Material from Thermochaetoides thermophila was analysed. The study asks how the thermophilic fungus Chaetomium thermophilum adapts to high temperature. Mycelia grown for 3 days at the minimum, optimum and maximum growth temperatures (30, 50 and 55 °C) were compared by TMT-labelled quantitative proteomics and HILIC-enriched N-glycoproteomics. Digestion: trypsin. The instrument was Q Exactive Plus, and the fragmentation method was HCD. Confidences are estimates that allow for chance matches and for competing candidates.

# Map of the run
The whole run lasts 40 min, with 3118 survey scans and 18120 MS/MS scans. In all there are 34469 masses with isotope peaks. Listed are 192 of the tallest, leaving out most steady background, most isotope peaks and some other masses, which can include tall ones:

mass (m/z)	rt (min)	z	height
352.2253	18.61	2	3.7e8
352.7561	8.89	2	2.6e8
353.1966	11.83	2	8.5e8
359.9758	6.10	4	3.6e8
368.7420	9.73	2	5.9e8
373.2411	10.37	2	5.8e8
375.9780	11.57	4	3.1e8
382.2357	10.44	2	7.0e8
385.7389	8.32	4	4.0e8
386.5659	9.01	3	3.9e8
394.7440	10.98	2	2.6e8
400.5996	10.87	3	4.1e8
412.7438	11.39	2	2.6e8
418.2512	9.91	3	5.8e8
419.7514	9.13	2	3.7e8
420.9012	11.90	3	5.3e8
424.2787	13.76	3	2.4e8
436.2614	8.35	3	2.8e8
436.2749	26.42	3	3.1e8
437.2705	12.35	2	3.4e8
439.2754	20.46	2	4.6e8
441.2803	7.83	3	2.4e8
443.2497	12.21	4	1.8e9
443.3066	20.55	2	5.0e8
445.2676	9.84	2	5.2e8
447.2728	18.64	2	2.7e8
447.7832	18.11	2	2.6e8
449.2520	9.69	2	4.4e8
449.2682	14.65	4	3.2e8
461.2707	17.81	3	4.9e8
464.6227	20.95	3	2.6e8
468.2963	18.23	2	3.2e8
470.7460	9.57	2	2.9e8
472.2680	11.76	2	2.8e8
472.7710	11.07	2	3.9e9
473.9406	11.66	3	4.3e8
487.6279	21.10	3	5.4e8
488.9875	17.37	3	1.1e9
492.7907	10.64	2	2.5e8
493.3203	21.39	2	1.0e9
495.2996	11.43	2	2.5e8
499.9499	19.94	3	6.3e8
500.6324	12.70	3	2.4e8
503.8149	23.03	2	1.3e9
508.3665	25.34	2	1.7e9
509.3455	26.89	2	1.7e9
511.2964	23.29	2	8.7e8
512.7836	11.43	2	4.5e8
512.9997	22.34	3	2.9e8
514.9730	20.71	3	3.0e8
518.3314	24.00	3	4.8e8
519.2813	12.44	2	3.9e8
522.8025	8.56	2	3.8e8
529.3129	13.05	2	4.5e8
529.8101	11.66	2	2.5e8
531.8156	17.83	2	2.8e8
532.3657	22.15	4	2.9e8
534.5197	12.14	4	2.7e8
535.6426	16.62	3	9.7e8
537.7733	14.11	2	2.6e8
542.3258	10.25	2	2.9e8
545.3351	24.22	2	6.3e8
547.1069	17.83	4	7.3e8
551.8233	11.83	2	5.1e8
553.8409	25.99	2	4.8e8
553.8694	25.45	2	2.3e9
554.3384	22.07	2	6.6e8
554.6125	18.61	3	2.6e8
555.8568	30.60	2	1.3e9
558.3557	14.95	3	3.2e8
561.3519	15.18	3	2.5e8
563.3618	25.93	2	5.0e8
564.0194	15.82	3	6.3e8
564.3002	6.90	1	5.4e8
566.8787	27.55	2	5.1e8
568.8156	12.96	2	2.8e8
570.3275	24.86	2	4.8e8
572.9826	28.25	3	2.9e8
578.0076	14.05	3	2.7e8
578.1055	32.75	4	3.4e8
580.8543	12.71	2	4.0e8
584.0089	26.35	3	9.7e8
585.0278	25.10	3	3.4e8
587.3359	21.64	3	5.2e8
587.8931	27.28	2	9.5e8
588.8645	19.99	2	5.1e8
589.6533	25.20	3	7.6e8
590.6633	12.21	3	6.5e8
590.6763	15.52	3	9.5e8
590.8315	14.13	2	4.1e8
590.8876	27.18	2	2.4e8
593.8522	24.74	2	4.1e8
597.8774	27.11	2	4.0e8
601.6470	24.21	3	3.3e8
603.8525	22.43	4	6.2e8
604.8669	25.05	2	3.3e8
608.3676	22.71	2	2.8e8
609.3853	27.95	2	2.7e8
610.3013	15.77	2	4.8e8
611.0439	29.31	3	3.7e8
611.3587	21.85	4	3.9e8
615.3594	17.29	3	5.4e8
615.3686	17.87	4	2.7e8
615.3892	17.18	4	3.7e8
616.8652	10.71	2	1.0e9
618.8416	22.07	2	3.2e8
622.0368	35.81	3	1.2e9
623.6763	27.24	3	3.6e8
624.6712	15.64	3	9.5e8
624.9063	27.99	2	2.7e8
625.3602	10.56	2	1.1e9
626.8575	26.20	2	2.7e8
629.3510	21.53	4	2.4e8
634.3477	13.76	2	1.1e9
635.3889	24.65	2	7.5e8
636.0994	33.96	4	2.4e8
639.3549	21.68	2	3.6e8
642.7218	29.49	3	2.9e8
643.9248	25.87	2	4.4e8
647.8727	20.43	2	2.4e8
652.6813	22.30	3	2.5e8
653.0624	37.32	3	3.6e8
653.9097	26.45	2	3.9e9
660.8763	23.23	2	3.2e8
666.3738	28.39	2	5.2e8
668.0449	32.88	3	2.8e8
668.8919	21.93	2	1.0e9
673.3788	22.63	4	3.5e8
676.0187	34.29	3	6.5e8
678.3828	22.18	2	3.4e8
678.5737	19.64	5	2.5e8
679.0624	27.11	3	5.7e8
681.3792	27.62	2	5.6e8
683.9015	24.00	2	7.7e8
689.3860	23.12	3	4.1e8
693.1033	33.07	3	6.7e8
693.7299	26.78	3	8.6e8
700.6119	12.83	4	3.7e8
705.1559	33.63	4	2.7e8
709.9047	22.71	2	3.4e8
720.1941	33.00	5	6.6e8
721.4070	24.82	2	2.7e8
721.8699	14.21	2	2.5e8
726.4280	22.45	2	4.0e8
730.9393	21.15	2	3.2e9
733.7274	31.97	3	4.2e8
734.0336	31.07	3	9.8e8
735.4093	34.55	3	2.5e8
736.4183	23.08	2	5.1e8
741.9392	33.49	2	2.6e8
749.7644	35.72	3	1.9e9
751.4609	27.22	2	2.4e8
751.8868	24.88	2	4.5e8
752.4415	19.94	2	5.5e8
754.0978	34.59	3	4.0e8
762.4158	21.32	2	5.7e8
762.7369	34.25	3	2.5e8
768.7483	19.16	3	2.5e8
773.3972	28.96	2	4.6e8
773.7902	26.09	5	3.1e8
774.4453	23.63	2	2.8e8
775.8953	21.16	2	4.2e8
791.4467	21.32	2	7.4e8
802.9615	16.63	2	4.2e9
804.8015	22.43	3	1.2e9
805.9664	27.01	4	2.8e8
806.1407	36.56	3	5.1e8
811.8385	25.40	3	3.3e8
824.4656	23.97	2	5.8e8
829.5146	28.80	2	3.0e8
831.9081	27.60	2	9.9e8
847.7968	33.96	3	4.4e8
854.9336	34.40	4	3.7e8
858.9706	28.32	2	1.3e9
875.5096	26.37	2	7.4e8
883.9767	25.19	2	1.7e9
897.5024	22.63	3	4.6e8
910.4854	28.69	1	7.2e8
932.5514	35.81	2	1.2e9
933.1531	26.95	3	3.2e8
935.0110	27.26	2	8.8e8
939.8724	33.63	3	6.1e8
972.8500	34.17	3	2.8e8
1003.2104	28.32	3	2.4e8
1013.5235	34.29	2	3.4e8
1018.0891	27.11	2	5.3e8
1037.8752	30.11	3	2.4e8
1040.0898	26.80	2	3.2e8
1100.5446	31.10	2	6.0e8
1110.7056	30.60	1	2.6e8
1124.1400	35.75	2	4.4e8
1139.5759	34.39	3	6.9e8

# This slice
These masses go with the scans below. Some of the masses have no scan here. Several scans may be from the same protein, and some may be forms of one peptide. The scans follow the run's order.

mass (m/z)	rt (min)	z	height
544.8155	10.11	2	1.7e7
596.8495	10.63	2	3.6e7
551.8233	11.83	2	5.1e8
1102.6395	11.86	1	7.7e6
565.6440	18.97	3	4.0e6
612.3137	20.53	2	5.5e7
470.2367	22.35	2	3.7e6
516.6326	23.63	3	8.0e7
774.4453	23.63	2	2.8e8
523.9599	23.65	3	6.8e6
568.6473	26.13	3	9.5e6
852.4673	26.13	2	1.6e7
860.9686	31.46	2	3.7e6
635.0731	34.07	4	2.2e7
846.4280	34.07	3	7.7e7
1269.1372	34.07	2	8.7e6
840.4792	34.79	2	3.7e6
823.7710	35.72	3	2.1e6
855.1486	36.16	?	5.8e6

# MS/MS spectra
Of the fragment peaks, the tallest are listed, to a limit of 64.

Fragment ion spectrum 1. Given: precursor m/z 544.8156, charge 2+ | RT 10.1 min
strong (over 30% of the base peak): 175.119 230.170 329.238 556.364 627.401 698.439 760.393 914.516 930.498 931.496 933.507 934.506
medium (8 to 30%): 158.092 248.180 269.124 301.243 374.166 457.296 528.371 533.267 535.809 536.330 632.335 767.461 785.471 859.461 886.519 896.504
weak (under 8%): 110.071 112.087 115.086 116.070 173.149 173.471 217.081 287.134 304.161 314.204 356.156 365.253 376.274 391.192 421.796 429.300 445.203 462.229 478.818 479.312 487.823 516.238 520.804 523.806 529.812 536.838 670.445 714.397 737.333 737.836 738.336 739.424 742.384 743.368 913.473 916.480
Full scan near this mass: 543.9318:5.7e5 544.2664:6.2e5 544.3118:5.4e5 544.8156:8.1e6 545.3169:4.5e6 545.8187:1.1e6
Interpretation: (+229.16)-VQVAASER
Confidence: firm
Alternative assignments: n/a
From: Putative GTPase-activating protein (CTHT_0014700, G0S1T0, Chaetomium thermophilum)
Peak assignments: 112.087 [imm(R-17)]; 158.092 [y1-17]; 175.119 [y1]; 217.081 [int SE]; 230.170 [whole tag]; 287.134 [y2-17]; 301.243 [a1]; 304.161 [y2]; 329.238 [b1]; 374.166 [y3-17]; 391.192 [y3]; 429.300 [a2]; 445.203 [y4-17]; 457.296 [b2]; 462.229 [y4]; 516.238 [y5-17]; 528.371 [a3]; 533.267 [y5]; 535.809 [prec-18^2+]; 556.364 [b3]; 627.401 [b4]; 632.335 [y6]; 670.445 [a5]; 698.439 [b5]; 742.384 [y7-18]; 743.368 [y7-17]; 760.393 [y7]; 767.461 [b6-18]; 785.471 [b6]; 886.519 [a7]; 896.504 [b7-18]; 914.516 [b7]

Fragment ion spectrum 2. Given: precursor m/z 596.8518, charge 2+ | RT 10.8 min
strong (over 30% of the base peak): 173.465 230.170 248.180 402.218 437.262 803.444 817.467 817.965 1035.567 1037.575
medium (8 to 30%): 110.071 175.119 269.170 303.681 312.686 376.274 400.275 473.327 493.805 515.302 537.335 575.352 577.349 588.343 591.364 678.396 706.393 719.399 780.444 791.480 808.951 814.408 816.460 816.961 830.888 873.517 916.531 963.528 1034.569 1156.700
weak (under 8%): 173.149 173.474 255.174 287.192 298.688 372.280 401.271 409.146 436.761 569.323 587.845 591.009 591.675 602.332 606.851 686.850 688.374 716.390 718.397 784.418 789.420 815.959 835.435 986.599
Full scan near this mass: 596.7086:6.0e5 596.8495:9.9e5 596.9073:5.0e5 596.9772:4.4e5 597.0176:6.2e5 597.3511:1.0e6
Interpretation: (+229.16)-GDISGSAK(+229.16)
Confidence: good
Alternative assignments: n/a
From: Ran-specific GTPase-activating protein 1-like protein (CTHT_0026550, G0S6K6, Chaetomium thermophilum)
Peak assignments: 230.170 [whole tag]; 287.192 [b1]; 376.274 [y1]; 402.218 [b2]; 515.302 [b3]; 587.845 [prec-18^2+]; 588.343 [prec-18^2+ iso1]; 591.364 [y4]; 602.332 [b4]; 678.396 [y5]; 791.480 [y6]

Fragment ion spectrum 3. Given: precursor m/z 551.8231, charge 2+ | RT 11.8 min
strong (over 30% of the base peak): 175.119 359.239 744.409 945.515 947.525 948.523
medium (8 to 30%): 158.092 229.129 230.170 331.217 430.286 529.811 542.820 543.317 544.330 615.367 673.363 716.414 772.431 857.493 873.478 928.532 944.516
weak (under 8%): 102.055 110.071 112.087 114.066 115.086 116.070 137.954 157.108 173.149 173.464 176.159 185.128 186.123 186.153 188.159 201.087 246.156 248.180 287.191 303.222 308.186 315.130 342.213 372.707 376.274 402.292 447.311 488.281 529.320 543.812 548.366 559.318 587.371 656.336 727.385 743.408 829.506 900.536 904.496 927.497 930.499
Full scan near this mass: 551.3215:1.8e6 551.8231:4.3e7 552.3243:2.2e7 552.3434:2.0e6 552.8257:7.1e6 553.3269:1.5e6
Interpretation: (+229.16)-TVNAEIAR
Confidence: firm
Alternative assignments: n/a
From: pyridoxal 5'-phosphate synthase (glutamine hydrolyzing) (CTHT_0037170, G0S7V9, Chaetomium thermophilum)
Peak assignments: 102.055 [imm(E)]; 112.087 [imm(R-17)]; 157.108 [y1-18]; 158.092 [y1-17]; 175.119 [y1]; 185.128 [int IA]; 201.087 [int AE]; 229.129 [y2-17]; 230.170 [whole tag]; 246.156 [y2]; 303.222 [a1]; 315.130 [int NAE]; 331.217 [b1]; 342.213 [y3-17]; 359.239 [y3]; 402.292 [a2]; 430.286 [b2]; 488.281 [y4]; 542.820 [prec-18^2+]; 543.317 [prec-18^2+ iso1]; 544.330 [b3]; 559.318 [y5]; 587.371 [a4]; 615.367 [b4]; 656.336 [y6-17]; 673.363 [y6]; 716.414 [a5]; 727.385 [b5-17]; 744.409 [b5]; 772.431 [y7]; 857.493 [b6]; 900.536 [a7]; 928.532 [b7]

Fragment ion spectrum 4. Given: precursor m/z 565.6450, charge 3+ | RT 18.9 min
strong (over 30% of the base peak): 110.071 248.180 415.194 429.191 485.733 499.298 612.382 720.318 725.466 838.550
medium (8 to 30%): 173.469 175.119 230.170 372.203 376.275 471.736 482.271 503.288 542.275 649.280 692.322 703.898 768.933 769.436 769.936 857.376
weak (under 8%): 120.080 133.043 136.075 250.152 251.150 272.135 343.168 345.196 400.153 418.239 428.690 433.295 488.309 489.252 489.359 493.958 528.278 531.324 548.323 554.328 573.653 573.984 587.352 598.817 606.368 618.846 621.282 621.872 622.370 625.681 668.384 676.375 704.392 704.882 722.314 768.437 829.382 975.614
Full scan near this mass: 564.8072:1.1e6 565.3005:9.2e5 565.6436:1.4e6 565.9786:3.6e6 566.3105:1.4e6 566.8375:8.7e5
Interpretation: (+229.16)-D(+57.02)SC(+57.02)AHLLIPLNR
Confidence: tentative
Alternative assignments: n/a
From: NADH dehydrogenase [ubiquinone] 1 beta subcomplex subunit 7 (CTHT_0042030, G0SAE9, Chaetomium thermophilum), if the peptide is right
Peak assignments: 110.071 [imm(H)]; 133.043 [imm(C(cam))]; 175.119 [y1]; 230.170 [whole tag]; 250.152 [y4^2+]; 251.150 [int HL]; 272.135 [y2-17]; 429.191 [b5^2+]; 482.271 [y4-17]; 485.733 [b6^2+]; 488.309 [y8^2+]; 489.252 [b2]; 499.298 [y4]; 542.275 [b7^2+]; 598.817 [b8^2+]; 612.382 [y5]; 621.282 [a3]; 649.280 [b3]; 692.322 [a4]; 720.318 [b4]; 725.466 [y6]; 829.382 [a5]; 838.550 [y7]; 857.376 [b5]; 975.614 [y8]

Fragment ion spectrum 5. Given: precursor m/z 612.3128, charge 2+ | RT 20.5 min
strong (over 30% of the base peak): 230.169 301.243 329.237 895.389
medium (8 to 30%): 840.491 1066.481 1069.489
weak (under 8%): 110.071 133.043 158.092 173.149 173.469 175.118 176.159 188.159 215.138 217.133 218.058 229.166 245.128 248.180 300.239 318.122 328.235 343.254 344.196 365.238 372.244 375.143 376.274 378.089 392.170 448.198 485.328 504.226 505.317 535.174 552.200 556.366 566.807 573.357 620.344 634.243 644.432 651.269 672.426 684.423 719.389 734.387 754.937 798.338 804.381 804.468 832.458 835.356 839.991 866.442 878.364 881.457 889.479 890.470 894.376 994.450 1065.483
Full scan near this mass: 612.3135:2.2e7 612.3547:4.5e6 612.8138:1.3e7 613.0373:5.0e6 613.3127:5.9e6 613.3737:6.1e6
Interpretation: (+229.16)-VPFVC(+57.02)GC(+57.02)R
Confidence: firm
Alternative assignments: n/a
From: pyridoxal 5'-phosphate synthase (glutamine hydrolyzing) (CTHT_0037170, G0S7V9, Chaetomium thermophilum)
Peak assignments: 133.043 [imm(C(cam))]; 158.092 [y1-17]; 175.118 [y1]; 217.133 [int PF-28]; 218.058 [int C(+57.02)G]; 230.169 [whole tag]; 245.128 [int PF]; 301.243 [a1]; 318.122 [y2-17]; 329.237 [b1]; 344.196 [int PFV]; 375.143 [y3-17]; 378.089 [int C(+57.02)GC(+57.02)]; 392.170 [y3]; 448.198 [y7^2+]; 504.226 [int PFVC(+57.02)]; 535.174 [y4-17]; 552.200 [y4]; 573.357 [b3]; 634.243 [y5-17]; 644.432 [a4]; 651.269 [y5]; 672.426 [b4]; 798.338 [y6]; 832.458 [b5]; 878.364 [y7-17]; 889.479 [b6]; 895.389 [y7]

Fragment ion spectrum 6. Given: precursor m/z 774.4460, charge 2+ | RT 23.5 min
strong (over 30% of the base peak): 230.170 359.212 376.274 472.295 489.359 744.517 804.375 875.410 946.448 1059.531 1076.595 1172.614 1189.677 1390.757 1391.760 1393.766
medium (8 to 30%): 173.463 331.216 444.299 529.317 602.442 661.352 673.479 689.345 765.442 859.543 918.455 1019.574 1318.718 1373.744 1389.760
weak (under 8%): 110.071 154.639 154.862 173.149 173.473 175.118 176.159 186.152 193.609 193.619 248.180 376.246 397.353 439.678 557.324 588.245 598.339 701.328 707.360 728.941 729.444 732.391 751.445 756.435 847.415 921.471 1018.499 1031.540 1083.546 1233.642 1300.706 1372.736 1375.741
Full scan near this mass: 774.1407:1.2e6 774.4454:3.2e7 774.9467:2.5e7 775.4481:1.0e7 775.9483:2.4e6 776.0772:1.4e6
Interpretation: (+229.16)-ELGC(+57.02)DAALLK(+229.16)
Confidence: firm
Alternative assignments: n/a
From: pyridoxal 5'-phosphate synthase (glutamine hydrolyzing) (CTHT_0037170, G0S7V9, Chaetomium thermophilum)
Peak assignments: 230.170 [whole tag]; 331.216 [a1]; 359.212 [b1]; 376.274 [y1]; 444.299 [a2]; 472.295 [b2]; 489.359 [y2]; 529.317 [b3]; 602.442 [y3]; 661.352 [a4]; 673.479 [y4]; 689.345 [b4]; 744.517 [y5]; 765.442 [prec-18^2+]; 804.375 [b5]; 847.415 [a6]; 859.543 [y6]; 875.410 [b6]; 918.455 [a7]; 946.448 [b7]; 1019.574 [y7]; 1031.540 [a8]; 1059.531 [b8]; 1076.595 [y8]; 1172.614 [b9]; 1189.677 [y9]

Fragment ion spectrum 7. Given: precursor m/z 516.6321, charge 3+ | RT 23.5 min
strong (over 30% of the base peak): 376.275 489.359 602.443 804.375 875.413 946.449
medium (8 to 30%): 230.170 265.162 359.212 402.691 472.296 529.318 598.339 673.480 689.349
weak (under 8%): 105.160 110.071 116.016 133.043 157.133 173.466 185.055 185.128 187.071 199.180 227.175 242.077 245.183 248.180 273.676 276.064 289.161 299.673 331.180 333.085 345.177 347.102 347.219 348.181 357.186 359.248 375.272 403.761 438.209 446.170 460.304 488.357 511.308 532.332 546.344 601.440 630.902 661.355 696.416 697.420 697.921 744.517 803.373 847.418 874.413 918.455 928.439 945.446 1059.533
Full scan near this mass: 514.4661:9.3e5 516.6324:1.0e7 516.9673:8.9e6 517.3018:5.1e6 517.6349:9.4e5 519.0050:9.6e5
The same neutral mass as scan 6, in a different charge state and at about the same time. Shared peaks include that scan's b6, b7, b8, y1, y2, y3, y4 and y5.
Interpretation: (+229.16)-ELGC(+57.02)DAALLK(+229.16)
Confidence: firm
Alternative assignments: n/a
From: pyridoxal 5'-phosphate synthase (glutamine hydrolyzing) (CTHT_0037170, G0S7V9, Chaetomium thermophilum)
Peak assignments: 133.043 [imm(C(cam))]; 157.133 [int AL-28]; 185.128 [int AL]; 187.071 [int DA]; 199.180 [int LL-28]; 227.175 [int LL]; 230.170 [whole tag]; 245.183 [y2^2+]; 276.064 [int C(+57.02)D]; 333.085 [int GC(+57.02)D]; 347.102 [int C(+57.02)DA]; 359.212 [b1]; 359.248 [y1-17]; 376.275 [y1]; 446.170 [int LGC(+57.02)D]; 472.296 [b2]; 489.359 [y2]; 511.308 [b3-18]; 529.318 [b3]; 602.443 [y3]; 661.355 [a4]; 673.480 [y4]; 689.349 [b4]; 744.517 [y5]; 804.375 [b5]; 847.418 [a6]; 875.413 [b6]; 918.455 [a7]; 928.439 [b7-18]; 946.449 [b7]; 1059.533 [b8]

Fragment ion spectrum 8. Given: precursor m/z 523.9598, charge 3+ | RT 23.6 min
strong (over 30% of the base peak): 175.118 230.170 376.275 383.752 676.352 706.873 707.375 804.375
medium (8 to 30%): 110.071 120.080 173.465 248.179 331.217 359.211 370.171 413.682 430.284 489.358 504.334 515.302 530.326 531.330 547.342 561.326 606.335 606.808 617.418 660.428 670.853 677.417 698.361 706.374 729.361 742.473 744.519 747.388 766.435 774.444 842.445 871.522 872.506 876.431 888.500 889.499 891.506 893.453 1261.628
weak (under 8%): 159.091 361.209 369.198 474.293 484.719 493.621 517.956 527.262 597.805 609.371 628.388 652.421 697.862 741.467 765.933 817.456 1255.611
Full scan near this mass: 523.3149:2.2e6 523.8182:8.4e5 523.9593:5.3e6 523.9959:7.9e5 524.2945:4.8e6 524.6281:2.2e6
Interpretation: (+229.16)-ELGC(+57.02)DAALLK(+229.16) with a sodium ion in place of a proton (+21.982 Da); the site is not settled
Confidence: tentative
Alternative assignments: n/a
From: pyridoxal 5'-phosphate synthase (glutamine hydrolyzing) (CTHT_0037170, G0S7V9, Chaetomium thermophilum), if the peptide is right
Peak assignments: 230.170 [whole tag]; 331.217 [a1]; 359.211 [b1]; 376.275 [y1]; 489.358 [y2]; 517.956 [prec-18^3+]; 606.335 [y9^2+]; 744.519 [y5]

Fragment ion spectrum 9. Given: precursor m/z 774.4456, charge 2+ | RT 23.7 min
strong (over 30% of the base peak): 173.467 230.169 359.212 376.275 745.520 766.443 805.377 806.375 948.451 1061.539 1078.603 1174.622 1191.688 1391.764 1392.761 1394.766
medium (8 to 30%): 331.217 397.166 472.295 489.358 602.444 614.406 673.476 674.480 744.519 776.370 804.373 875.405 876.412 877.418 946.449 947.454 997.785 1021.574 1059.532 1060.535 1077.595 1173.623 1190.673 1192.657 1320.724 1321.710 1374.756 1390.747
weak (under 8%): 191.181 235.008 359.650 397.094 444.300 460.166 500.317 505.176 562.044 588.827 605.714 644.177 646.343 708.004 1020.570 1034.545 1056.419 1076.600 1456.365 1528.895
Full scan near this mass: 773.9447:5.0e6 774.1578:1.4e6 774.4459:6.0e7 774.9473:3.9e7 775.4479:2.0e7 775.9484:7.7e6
The same precursor as scan 6 and at about the same time. The peaks in common include scan 6's b7, b8, y1, y2, y3, y4, y5 and y8.
Interpretation: (+229.16)-ELGC(+57.02)DAALLK(+229.16)
Confidence: firm
Alternative assignments: n/a
From: pyridoxal 5'-phosphate synthase (glutamine hydrolyzing) (CTHT_0037170, G0S7V9, Chaetomium thermophilum)
Peak assignments: 230.169 [whole tag]; 331.217 [a1]; 359.212 [b1]; 376.275 [y1]; 444.300 [a2]; 472.295 [b2]; 489.358 [y2]; 602.444 [y3]; 673.476 [y4]; 744.519 [y5]; 804.373 [b5]; 875.405 [b6]; 946.449 [b7]; 1059.532 [b8]; 1076.600 [y8]

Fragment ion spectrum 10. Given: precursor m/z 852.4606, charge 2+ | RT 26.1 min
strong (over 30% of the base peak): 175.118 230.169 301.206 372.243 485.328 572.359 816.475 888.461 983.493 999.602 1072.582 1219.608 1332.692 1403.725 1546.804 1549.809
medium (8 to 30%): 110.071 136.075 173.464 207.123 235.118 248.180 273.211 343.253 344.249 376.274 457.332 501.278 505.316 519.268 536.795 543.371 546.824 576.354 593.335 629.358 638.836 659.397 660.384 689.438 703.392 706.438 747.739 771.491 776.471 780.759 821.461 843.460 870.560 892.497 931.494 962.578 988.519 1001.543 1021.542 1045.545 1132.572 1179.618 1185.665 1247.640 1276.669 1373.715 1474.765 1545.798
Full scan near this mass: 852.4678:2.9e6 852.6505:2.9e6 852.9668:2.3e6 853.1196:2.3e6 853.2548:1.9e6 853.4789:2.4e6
Interpretation: (+229.16)-AALSSGGDLAIAAMAR
Confidence: good
Alternative assignments: n/a
From: pyridoxal 5'-phosphate synthase (glutamine hydrolyzing) (CTHT_0037170, G0S7V9, Chaetomium thermophilum)
Peak assignments: 175.118 [y1]; 230.169 [whole tag]; 273.211 [a1]; 301.206 [b1]; 344.249 [a2]; 372.243 [b2]; 457.332 [a3]; 485.328 [b3]; 519.268 [y5]; 572.359 [b4]; 659.397 [b5]; 703.392 [y7]; 816.475 [y8]; 843.460 [prec-18^2+]; 888.461 [b8]; 931.494 [y9]; 988.519 [y10]; 1001.543 [b9]; 1045.545 [y11]; 1072.582 [b10]; 1132.572 [y12]; 1185.665 [b11]; 1219.608 [y13]; 1332.692 [y14]; 1403.725 [y15]

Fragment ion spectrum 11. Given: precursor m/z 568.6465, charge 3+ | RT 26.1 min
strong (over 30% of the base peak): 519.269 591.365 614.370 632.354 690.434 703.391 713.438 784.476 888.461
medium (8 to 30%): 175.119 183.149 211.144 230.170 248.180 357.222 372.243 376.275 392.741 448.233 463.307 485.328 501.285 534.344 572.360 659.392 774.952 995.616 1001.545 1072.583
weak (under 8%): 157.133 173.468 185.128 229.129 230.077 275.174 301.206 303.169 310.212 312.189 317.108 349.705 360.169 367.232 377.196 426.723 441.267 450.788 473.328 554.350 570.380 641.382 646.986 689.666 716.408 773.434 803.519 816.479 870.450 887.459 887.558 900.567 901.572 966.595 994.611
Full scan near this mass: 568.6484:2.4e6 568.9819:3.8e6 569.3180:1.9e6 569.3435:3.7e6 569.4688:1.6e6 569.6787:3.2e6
The same neutral mass as scan 10, at another charge and at about the same time. Shared peaks include that scan's b5, b8, b9, b10, y1, y5, y7 and y8.
Interpretation: (+229.16)-AALSSGGDLAIAAMAR
Confidence: firm
Alternative assignments: n/a
From: pyridoxal 5'-phosphate synthase (glutamine hydrolyzing) (CTHT_0037170, G0S7V9, Chaetomium thermophilum)
Peak assignments: 157.133 [int AL-28]; 175.119 [y1]; 185.128 [int AL]; 229.129 [y2-17]; 230.077 [int GGD]; 230.170 [whole tag]; 301.206 [b1]; 317.108 [int SGGD]; 360.169 [y3-17]; 372.243 [b2]; 377.196 [y3]; 448.233 [y4]; 485.328 [b3]; 519.269 [y5]; 554.350 [b4-18]; 572.360 [b4]; 632.354 [y6]; 641.382 [b5-18]; 659.392 [b5]; 703.391 [y7]; 716.408 [b6]; 773.434 [b7]; 816.479 [y8]; 870.450 [b8-18]; 888.461 [b8]; 1001.545 [b9]; 1072.583 [b10]

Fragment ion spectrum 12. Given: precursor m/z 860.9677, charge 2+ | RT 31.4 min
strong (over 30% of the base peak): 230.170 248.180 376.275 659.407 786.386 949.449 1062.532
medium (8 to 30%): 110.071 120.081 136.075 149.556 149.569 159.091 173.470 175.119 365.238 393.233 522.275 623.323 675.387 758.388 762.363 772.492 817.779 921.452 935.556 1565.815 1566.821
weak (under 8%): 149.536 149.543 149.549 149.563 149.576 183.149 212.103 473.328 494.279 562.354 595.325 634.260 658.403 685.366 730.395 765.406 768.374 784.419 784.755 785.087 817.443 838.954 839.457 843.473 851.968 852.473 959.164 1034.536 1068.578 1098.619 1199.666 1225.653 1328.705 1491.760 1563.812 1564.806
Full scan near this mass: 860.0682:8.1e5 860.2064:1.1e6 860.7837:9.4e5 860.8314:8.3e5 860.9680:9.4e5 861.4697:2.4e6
Interpretation: (+229.16)-YETYYLPWK(+229.16)
Confidence: firm
Alternative assignments: n/a
From: NADH dehydrogenase [ubiquinone] 1 beta subcomplex subunit 7 (CTHT_0042030, G0SAE9, Chaetomium thermophilum)
Peak assignments: 136.075 [imm(Y)]; 159.091 [imm(W)]; 230.170 [whole tag]; 365.238 [a1]; 376.275 [y1]; 393.233 [b1]; 494.279 [a2]; 522.275 [b2]; 562.354 [y2]; 595.325 [a3]; 623.323 [b3]; 659.407 [y3]; 758.388 [a4]; 768.374 [b4-18]; 772.492 [y4]; 786.386 [b4]; 851.968 [prec-18^2+]; 852.473 [prec-18^2+ iso1]; 921.452 [a5]; 935.556 [y5]; 949.449 [b5]; 1034.536 [a6]; 1062.532 [b6]; 1098.619 [y6]; 1199.666 [y7]; 1328.705 [y8]

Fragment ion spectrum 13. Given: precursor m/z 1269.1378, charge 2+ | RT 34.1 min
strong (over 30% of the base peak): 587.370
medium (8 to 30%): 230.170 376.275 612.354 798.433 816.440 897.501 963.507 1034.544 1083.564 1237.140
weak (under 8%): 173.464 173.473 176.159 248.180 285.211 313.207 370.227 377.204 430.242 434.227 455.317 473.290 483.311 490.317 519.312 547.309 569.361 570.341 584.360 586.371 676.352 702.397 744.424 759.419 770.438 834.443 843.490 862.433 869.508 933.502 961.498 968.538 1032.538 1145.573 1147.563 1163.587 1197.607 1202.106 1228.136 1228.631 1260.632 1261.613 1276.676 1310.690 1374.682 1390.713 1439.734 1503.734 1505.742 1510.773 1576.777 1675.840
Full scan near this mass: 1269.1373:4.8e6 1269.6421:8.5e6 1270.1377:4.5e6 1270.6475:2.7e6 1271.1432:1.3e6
Interpretation: (+229.16)-M(+15.99)GLEWVADNIEAFGGDPNK(+229.16)
Confidence: firm
Alternative assignments: n/a
From: Carboxylic ester hydrolase (CTHT_0020750, G0S3E7, Chaetomium thermophilum)
Peak assignments: 230.170 [whole tag]; 370.227 [b2-64]; 376.275 [y1]; 377.204 [b1]; 434.227 [b2]; 473.290 [y2-17]; 483.311 [b3-64]; 490.317 [y2]; 519.312 [a3]; 547.309 [b3]; 569.361 [y3-18]; 570.341 [y3-17]; 587.370 [y3]; 612.354 [b4-64]; 676.352 [b4]; 702.397 [y4]; 759.419 [y5]; 798.433 [y6-18]; 816.440 [y6]; 862.433 [b5]; 897.501 [b6-64]; 933.502 [a6]; 961.498 [b6]; 963.507 [y7]; 968.538 [b7-64]; 1032.538 [b7]; 1034.544 [y8]; 1083.564 [b8-64]; 1145.573 [y9-18]; 1147.563 [b8]; 1163.587 [y9]; 1197.607 [b9-64]; 1237.140 [prec-64^2+]; 1260.632 [prec-17^2+]; 1261.613 [b9]; 1276.676 [y10]; 1310.690 [b10-64]; 1374.682 [b10]; 1390.713 [y11]; 1439.734 [b11-64]; 1503.734 [b11]; 1505.742 [y12]; 1510.773 [b12-64]; 1576.777 [y13]; 1675.840 [y14]

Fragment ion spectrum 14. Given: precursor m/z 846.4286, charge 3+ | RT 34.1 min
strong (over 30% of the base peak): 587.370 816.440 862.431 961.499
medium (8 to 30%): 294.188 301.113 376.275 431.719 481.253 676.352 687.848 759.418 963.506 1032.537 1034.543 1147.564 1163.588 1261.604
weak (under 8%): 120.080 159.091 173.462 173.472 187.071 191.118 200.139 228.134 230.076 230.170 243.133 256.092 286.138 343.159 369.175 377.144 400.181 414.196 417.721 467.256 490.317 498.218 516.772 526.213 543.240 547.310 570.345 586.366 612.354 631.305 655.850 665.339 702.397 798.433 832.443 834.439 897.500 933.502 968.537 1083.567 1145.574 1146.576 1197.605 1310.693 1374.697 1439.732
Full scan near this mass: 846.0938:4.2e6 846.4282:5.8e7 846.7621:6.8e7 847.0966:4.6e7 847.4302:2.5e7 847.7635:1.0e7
Same neutral mass as scan 13, in a different charge state and at about the same time. Shared peaks include that scan's y2, y3, y4, y5, y6, y7, y8 and y9.
Interpretation: (+229.16)-M(+15.99)GLEWVADNIEAFGGDPNK(+229.16)
Confidence: firm
Alternative assignments: n/a
From: Carboxylic ester hydrolase (CTHT_0020750, G0S3E7, Chaetomium thermophilum)
Peak assignments: 120.080 [imm(F)]; 159.091 [imm(W)]; 187.071 [int AD]; 200.139 [int NI-28]; 228.134 [int NI]; 230.076 [int DN]; 230.170 [whole tag]; 243.133 [int LE]; 286.138 [int VAD]; 294.188 [y3^2+]; 301.113 [int ADN]; 343.159 [int DNI]; 376.275 [y1]; 377.144 [int FGGD]; 400.181 [int VADN]; 414.196 [int ADNI]; 490.317 [y2]; 547.310 [b3]; 570.345 [y3-17]; 587.370 [y3]; 612.354 [b4-64]; 676.352 [b4]; 702.397 [y4]; 759.418 [y5]; 798.433 [y6-18]; 816.440 [y6]; 834.439 [a5]; 862.431 [b5]; 897.500 [b6-64]; 933.502 [a6]; 961.499 [b6]; 963.506 [y7]; 968.537 [b7-64]; 1032.537 [b7]; 1034.543 [y8]; 1083.567 [b8-64]; 1145.574 [y9-18]; 1146.576 [y9-18 iso1]; 1147.564 [b8]; 1163.588 [y9]; 1197.605 [b9-64]; 1261.604 [b9]; 1310.693 [b10-64]; 1374.697 [b10]; 1439.732 [b11-64]

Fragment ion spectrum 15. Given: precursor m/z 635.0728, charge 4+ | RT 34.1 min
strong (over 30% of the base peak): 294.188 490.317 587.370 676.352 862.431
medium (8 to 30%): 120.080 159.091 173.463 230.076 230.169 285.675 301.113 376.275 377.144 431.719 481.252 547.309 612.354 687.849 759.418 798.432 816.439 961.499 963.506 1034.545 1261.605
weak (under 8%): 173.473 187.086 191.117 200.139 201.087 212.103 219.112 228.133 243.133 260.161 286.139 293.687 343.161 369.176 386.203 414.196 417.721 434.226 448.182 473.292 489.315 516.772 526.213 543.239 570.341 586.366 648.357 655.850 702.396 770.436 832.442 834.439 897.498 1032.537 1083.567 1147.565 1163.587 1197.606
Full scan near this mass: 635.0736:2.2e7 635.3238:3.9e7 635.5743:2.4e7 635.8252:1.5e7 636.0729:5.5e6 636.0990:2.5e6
Same neutral mass as scan 13, in a different charge state and at about the same time. Shared peaks include scan 13's y2, y3, y4, y5, y6, y7, y8 and y9.
Interpretation: (+229.16)-M(+15.99)GLEWVADNIEAFGGDPNK(+229.16)
Confidence: firm
Alternative assignments: n/a
From: Carboxylic ester hydrolase (CTHT_0020750, G0S3E7, Chaetomium thermophilum)
Peak assignments: 120.080 [imm(F)]; 159.091 [imm(W)]; 191.117 [int AF-28]; 200.139 [int NI-28]; 201.087 [int EA]; 212.103 [int PN]; 219.112 [int AF]; 228.133 [int NI]; 230.076 [int DN]; 230.169 [whole tag]; 243.133 [int LE]; 285.675 [y3-17^2+]; 286.139 [int VAD]; 294.188 [y3^2+]; 301.113 [int ADN]; 343.161 [int DNI]; 376.275 [y1]; 377.144 [int FGGD]; 414.196 [int ADNI]; 434.226 [b2]; 473.292 [y2-17]; 490.317 [y2]; 547.309 [b3]; 570.341 [y3-17]; 587.370 [y3]; 612.354 [b4-64]; 648.357 [a4]; 676.352 [b4]; 702.396 [y4]; 759.418 [y5]; 798.432 [y6-18]; 816.439 [y6]; 834.439 [a5]; 862.431 [b5]; 897.498 [b6-64]; 961.499 [b6]; 963.506 [y7]; 1032.537 [b7]; 1034.545 [y8]; 1083.567 [b8-64]; 1147.565 [b8]; 1163.587 [y9]; 1197.606 [b9-64]; 1261.605 [b9]

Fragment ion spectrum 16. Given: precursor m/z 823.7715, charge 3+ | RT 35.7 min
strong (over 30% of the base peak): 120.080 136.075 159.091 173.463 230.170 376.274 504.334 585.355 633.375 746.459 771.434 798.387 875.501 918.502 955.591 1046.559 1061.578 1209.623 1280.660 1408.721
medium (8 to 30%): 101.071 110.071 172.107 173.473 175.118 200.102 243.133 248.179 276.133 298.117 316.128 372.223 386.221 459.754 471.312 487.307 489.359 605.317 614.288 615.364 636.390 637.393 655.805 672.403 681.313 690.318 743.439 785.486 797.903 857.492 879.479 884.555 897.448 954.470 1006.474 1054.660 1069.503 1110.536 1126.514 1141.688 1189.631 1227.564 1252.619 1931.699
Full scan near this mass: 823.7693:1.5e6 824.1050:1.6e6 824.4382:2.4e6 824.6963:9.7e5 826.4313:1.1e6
Interpretation: (+229.16)-LQNWFQYAQWELEQK(+229.16)
Confidence: firm
Alternative assignments: n/a
From: Pre-mRNA splicing protein (CTHT_0010060, G0S0H7, Chaetomium thermophilum)
Peak assignments: 101.071 [imm(Q)]; 120.080 [imm(F)]; 136.075 [imm(Y)]; 159.091 [imm(W)]; 172.107 [int AQ-28]; 200.102 [int AQ]; 230.170 [whole tag]; 243.133 [int EL]; 276.133 [int FQ]; 298.117 [int WE-18]; 316.128 [int WE]; 376.274 [y1]; 471.312 [b2]; 487.307 [y2-17]; 504.334 [y2]; 585.355 [b3]; 615.364 [y3-18]; 633.375 [y3]; 743.439 [a4]; 746.459 [y4]; 771.434 [b4]; 857.492 [y5-18]; 875.501 [y5]; 918.502 [b5]; 1046.559 [b6]; 1061.578 [y6]; 1189.631 [y7]; 1209.623 [b7]; 1280.660 [b8]; 1408.721 [b9]

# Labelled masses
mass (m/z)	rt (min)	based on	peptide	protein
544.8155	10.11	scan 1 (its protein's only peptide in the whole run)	(+229.16)-VQVAASER	Putative GTPase-activating protein (G0S1T0) (rests on one peptide)
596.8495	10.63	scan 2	(+229.16)-GDISGSAK(+229.16)	Ran-specific GTPase-activating protein 1-like protein (G0S6K6)
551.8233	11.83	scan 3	(+229.16)-TVNAEIAR	pyridoxal 5'-phosphate synthase (glutamine hydrolyzing) (G0S7V9)
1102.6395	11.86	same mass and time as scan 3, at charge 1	(+229.16)-TVNAEIAR	pyridoxal 5'-phosphate synthase (glutamine hydrolyzing) (G0S7V9)
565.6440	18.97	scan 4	(+229.16)-D(+57.02)SC(+57.02)AHLLIPLNR (only a guess)	NADH dehydrogenase [ubiquinone] 1 beta subcomplex subunit 7 (G0SAE9), if the peptide is right
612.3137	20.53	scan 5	(+229.16)-VPFVC(+57.02)GC(+57.02)R	pyridoxal 5'-phosphate synthase (glutamine hydrolyzing) (G0S7V9)
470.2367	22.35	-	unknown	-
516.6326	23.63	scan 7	(+229.16)-ELGC(+57.02)DAALLK(+229.16)	pyridoxal 5'-phosphate synthase (glutamine hydrolyzing) (G0S7V9)
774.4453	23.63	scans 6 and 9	(+229.16)-ELGC(+57.02)DAALLK(+229.16)	pyridoxal 5'-phosphate synthase (glutamine hydrolyzing) (G0S7V9)
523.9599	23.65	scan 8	(+229.16)-ELGC(+57.02)DAALLK(+229.16) + a sodium ion in place of a proton (+21.982 Da) (site open) (only a guess)	pyridoxal 5'-phosphate synthase (glutamine hydrolyzing) (G0S7V9), if the peptide is right
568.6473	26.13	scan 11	(+229.16)-AALSSGGDLAIAAMAR	pyridoxal 5'-phosphate synthase (glutamine hydrolyzing) (G0S7V9)
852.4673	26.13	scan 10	(+229.16)-AALSSGGDLAIAAMAR	pyridoxal 5'-phosphate synthase (glutamine hydrolyzing) (G0S7V9)
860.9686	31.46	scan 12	(+229.16)-YETYYLPWK(+229.16)	NADH dehydrogenase [ubiquinone] 1 beta subcomplex subunit 7 (G0SAE9)
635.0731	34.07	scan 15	(+229.16)-M(+15.99)GLEWVADNIEAFGGDPNK(+229.16)	Carboxylic ester hydrolase (G0S3E7)
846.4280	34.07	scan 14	(+229.16)-M(+15.99)GLEWVADNIEAFGGDPNK(+229.16)	Carboxylic ester hydrolase (G0S3E7)
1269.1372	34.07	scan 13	(+229.16)-M(+15.99)GLEWVADNIEAFGGDPNK(+229.16)	Carboxylic ester hydrolase (G0S3E7)
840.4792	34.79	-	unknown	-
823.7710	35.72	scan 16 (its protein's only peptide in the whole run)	(+229.16)-LQNWFQYAQWELEQK(+229.16)	Pre-mRNA splicing protein (G0S0H7) (rests on one peptide)
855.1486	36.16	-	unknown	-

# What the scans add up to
- Scans 3, 5, 6, 7, 9, 10 and 11: 4 peptides of pyridoxal 5'-phosphate synthase (glutamine hydrolyzing) (CTHT_0037170, G0S7V9, Chaetomium thermophilum). These scans cover residues 133-140, 176-183 and 186-211 of its 312 residues. Scan 8 may belong here too.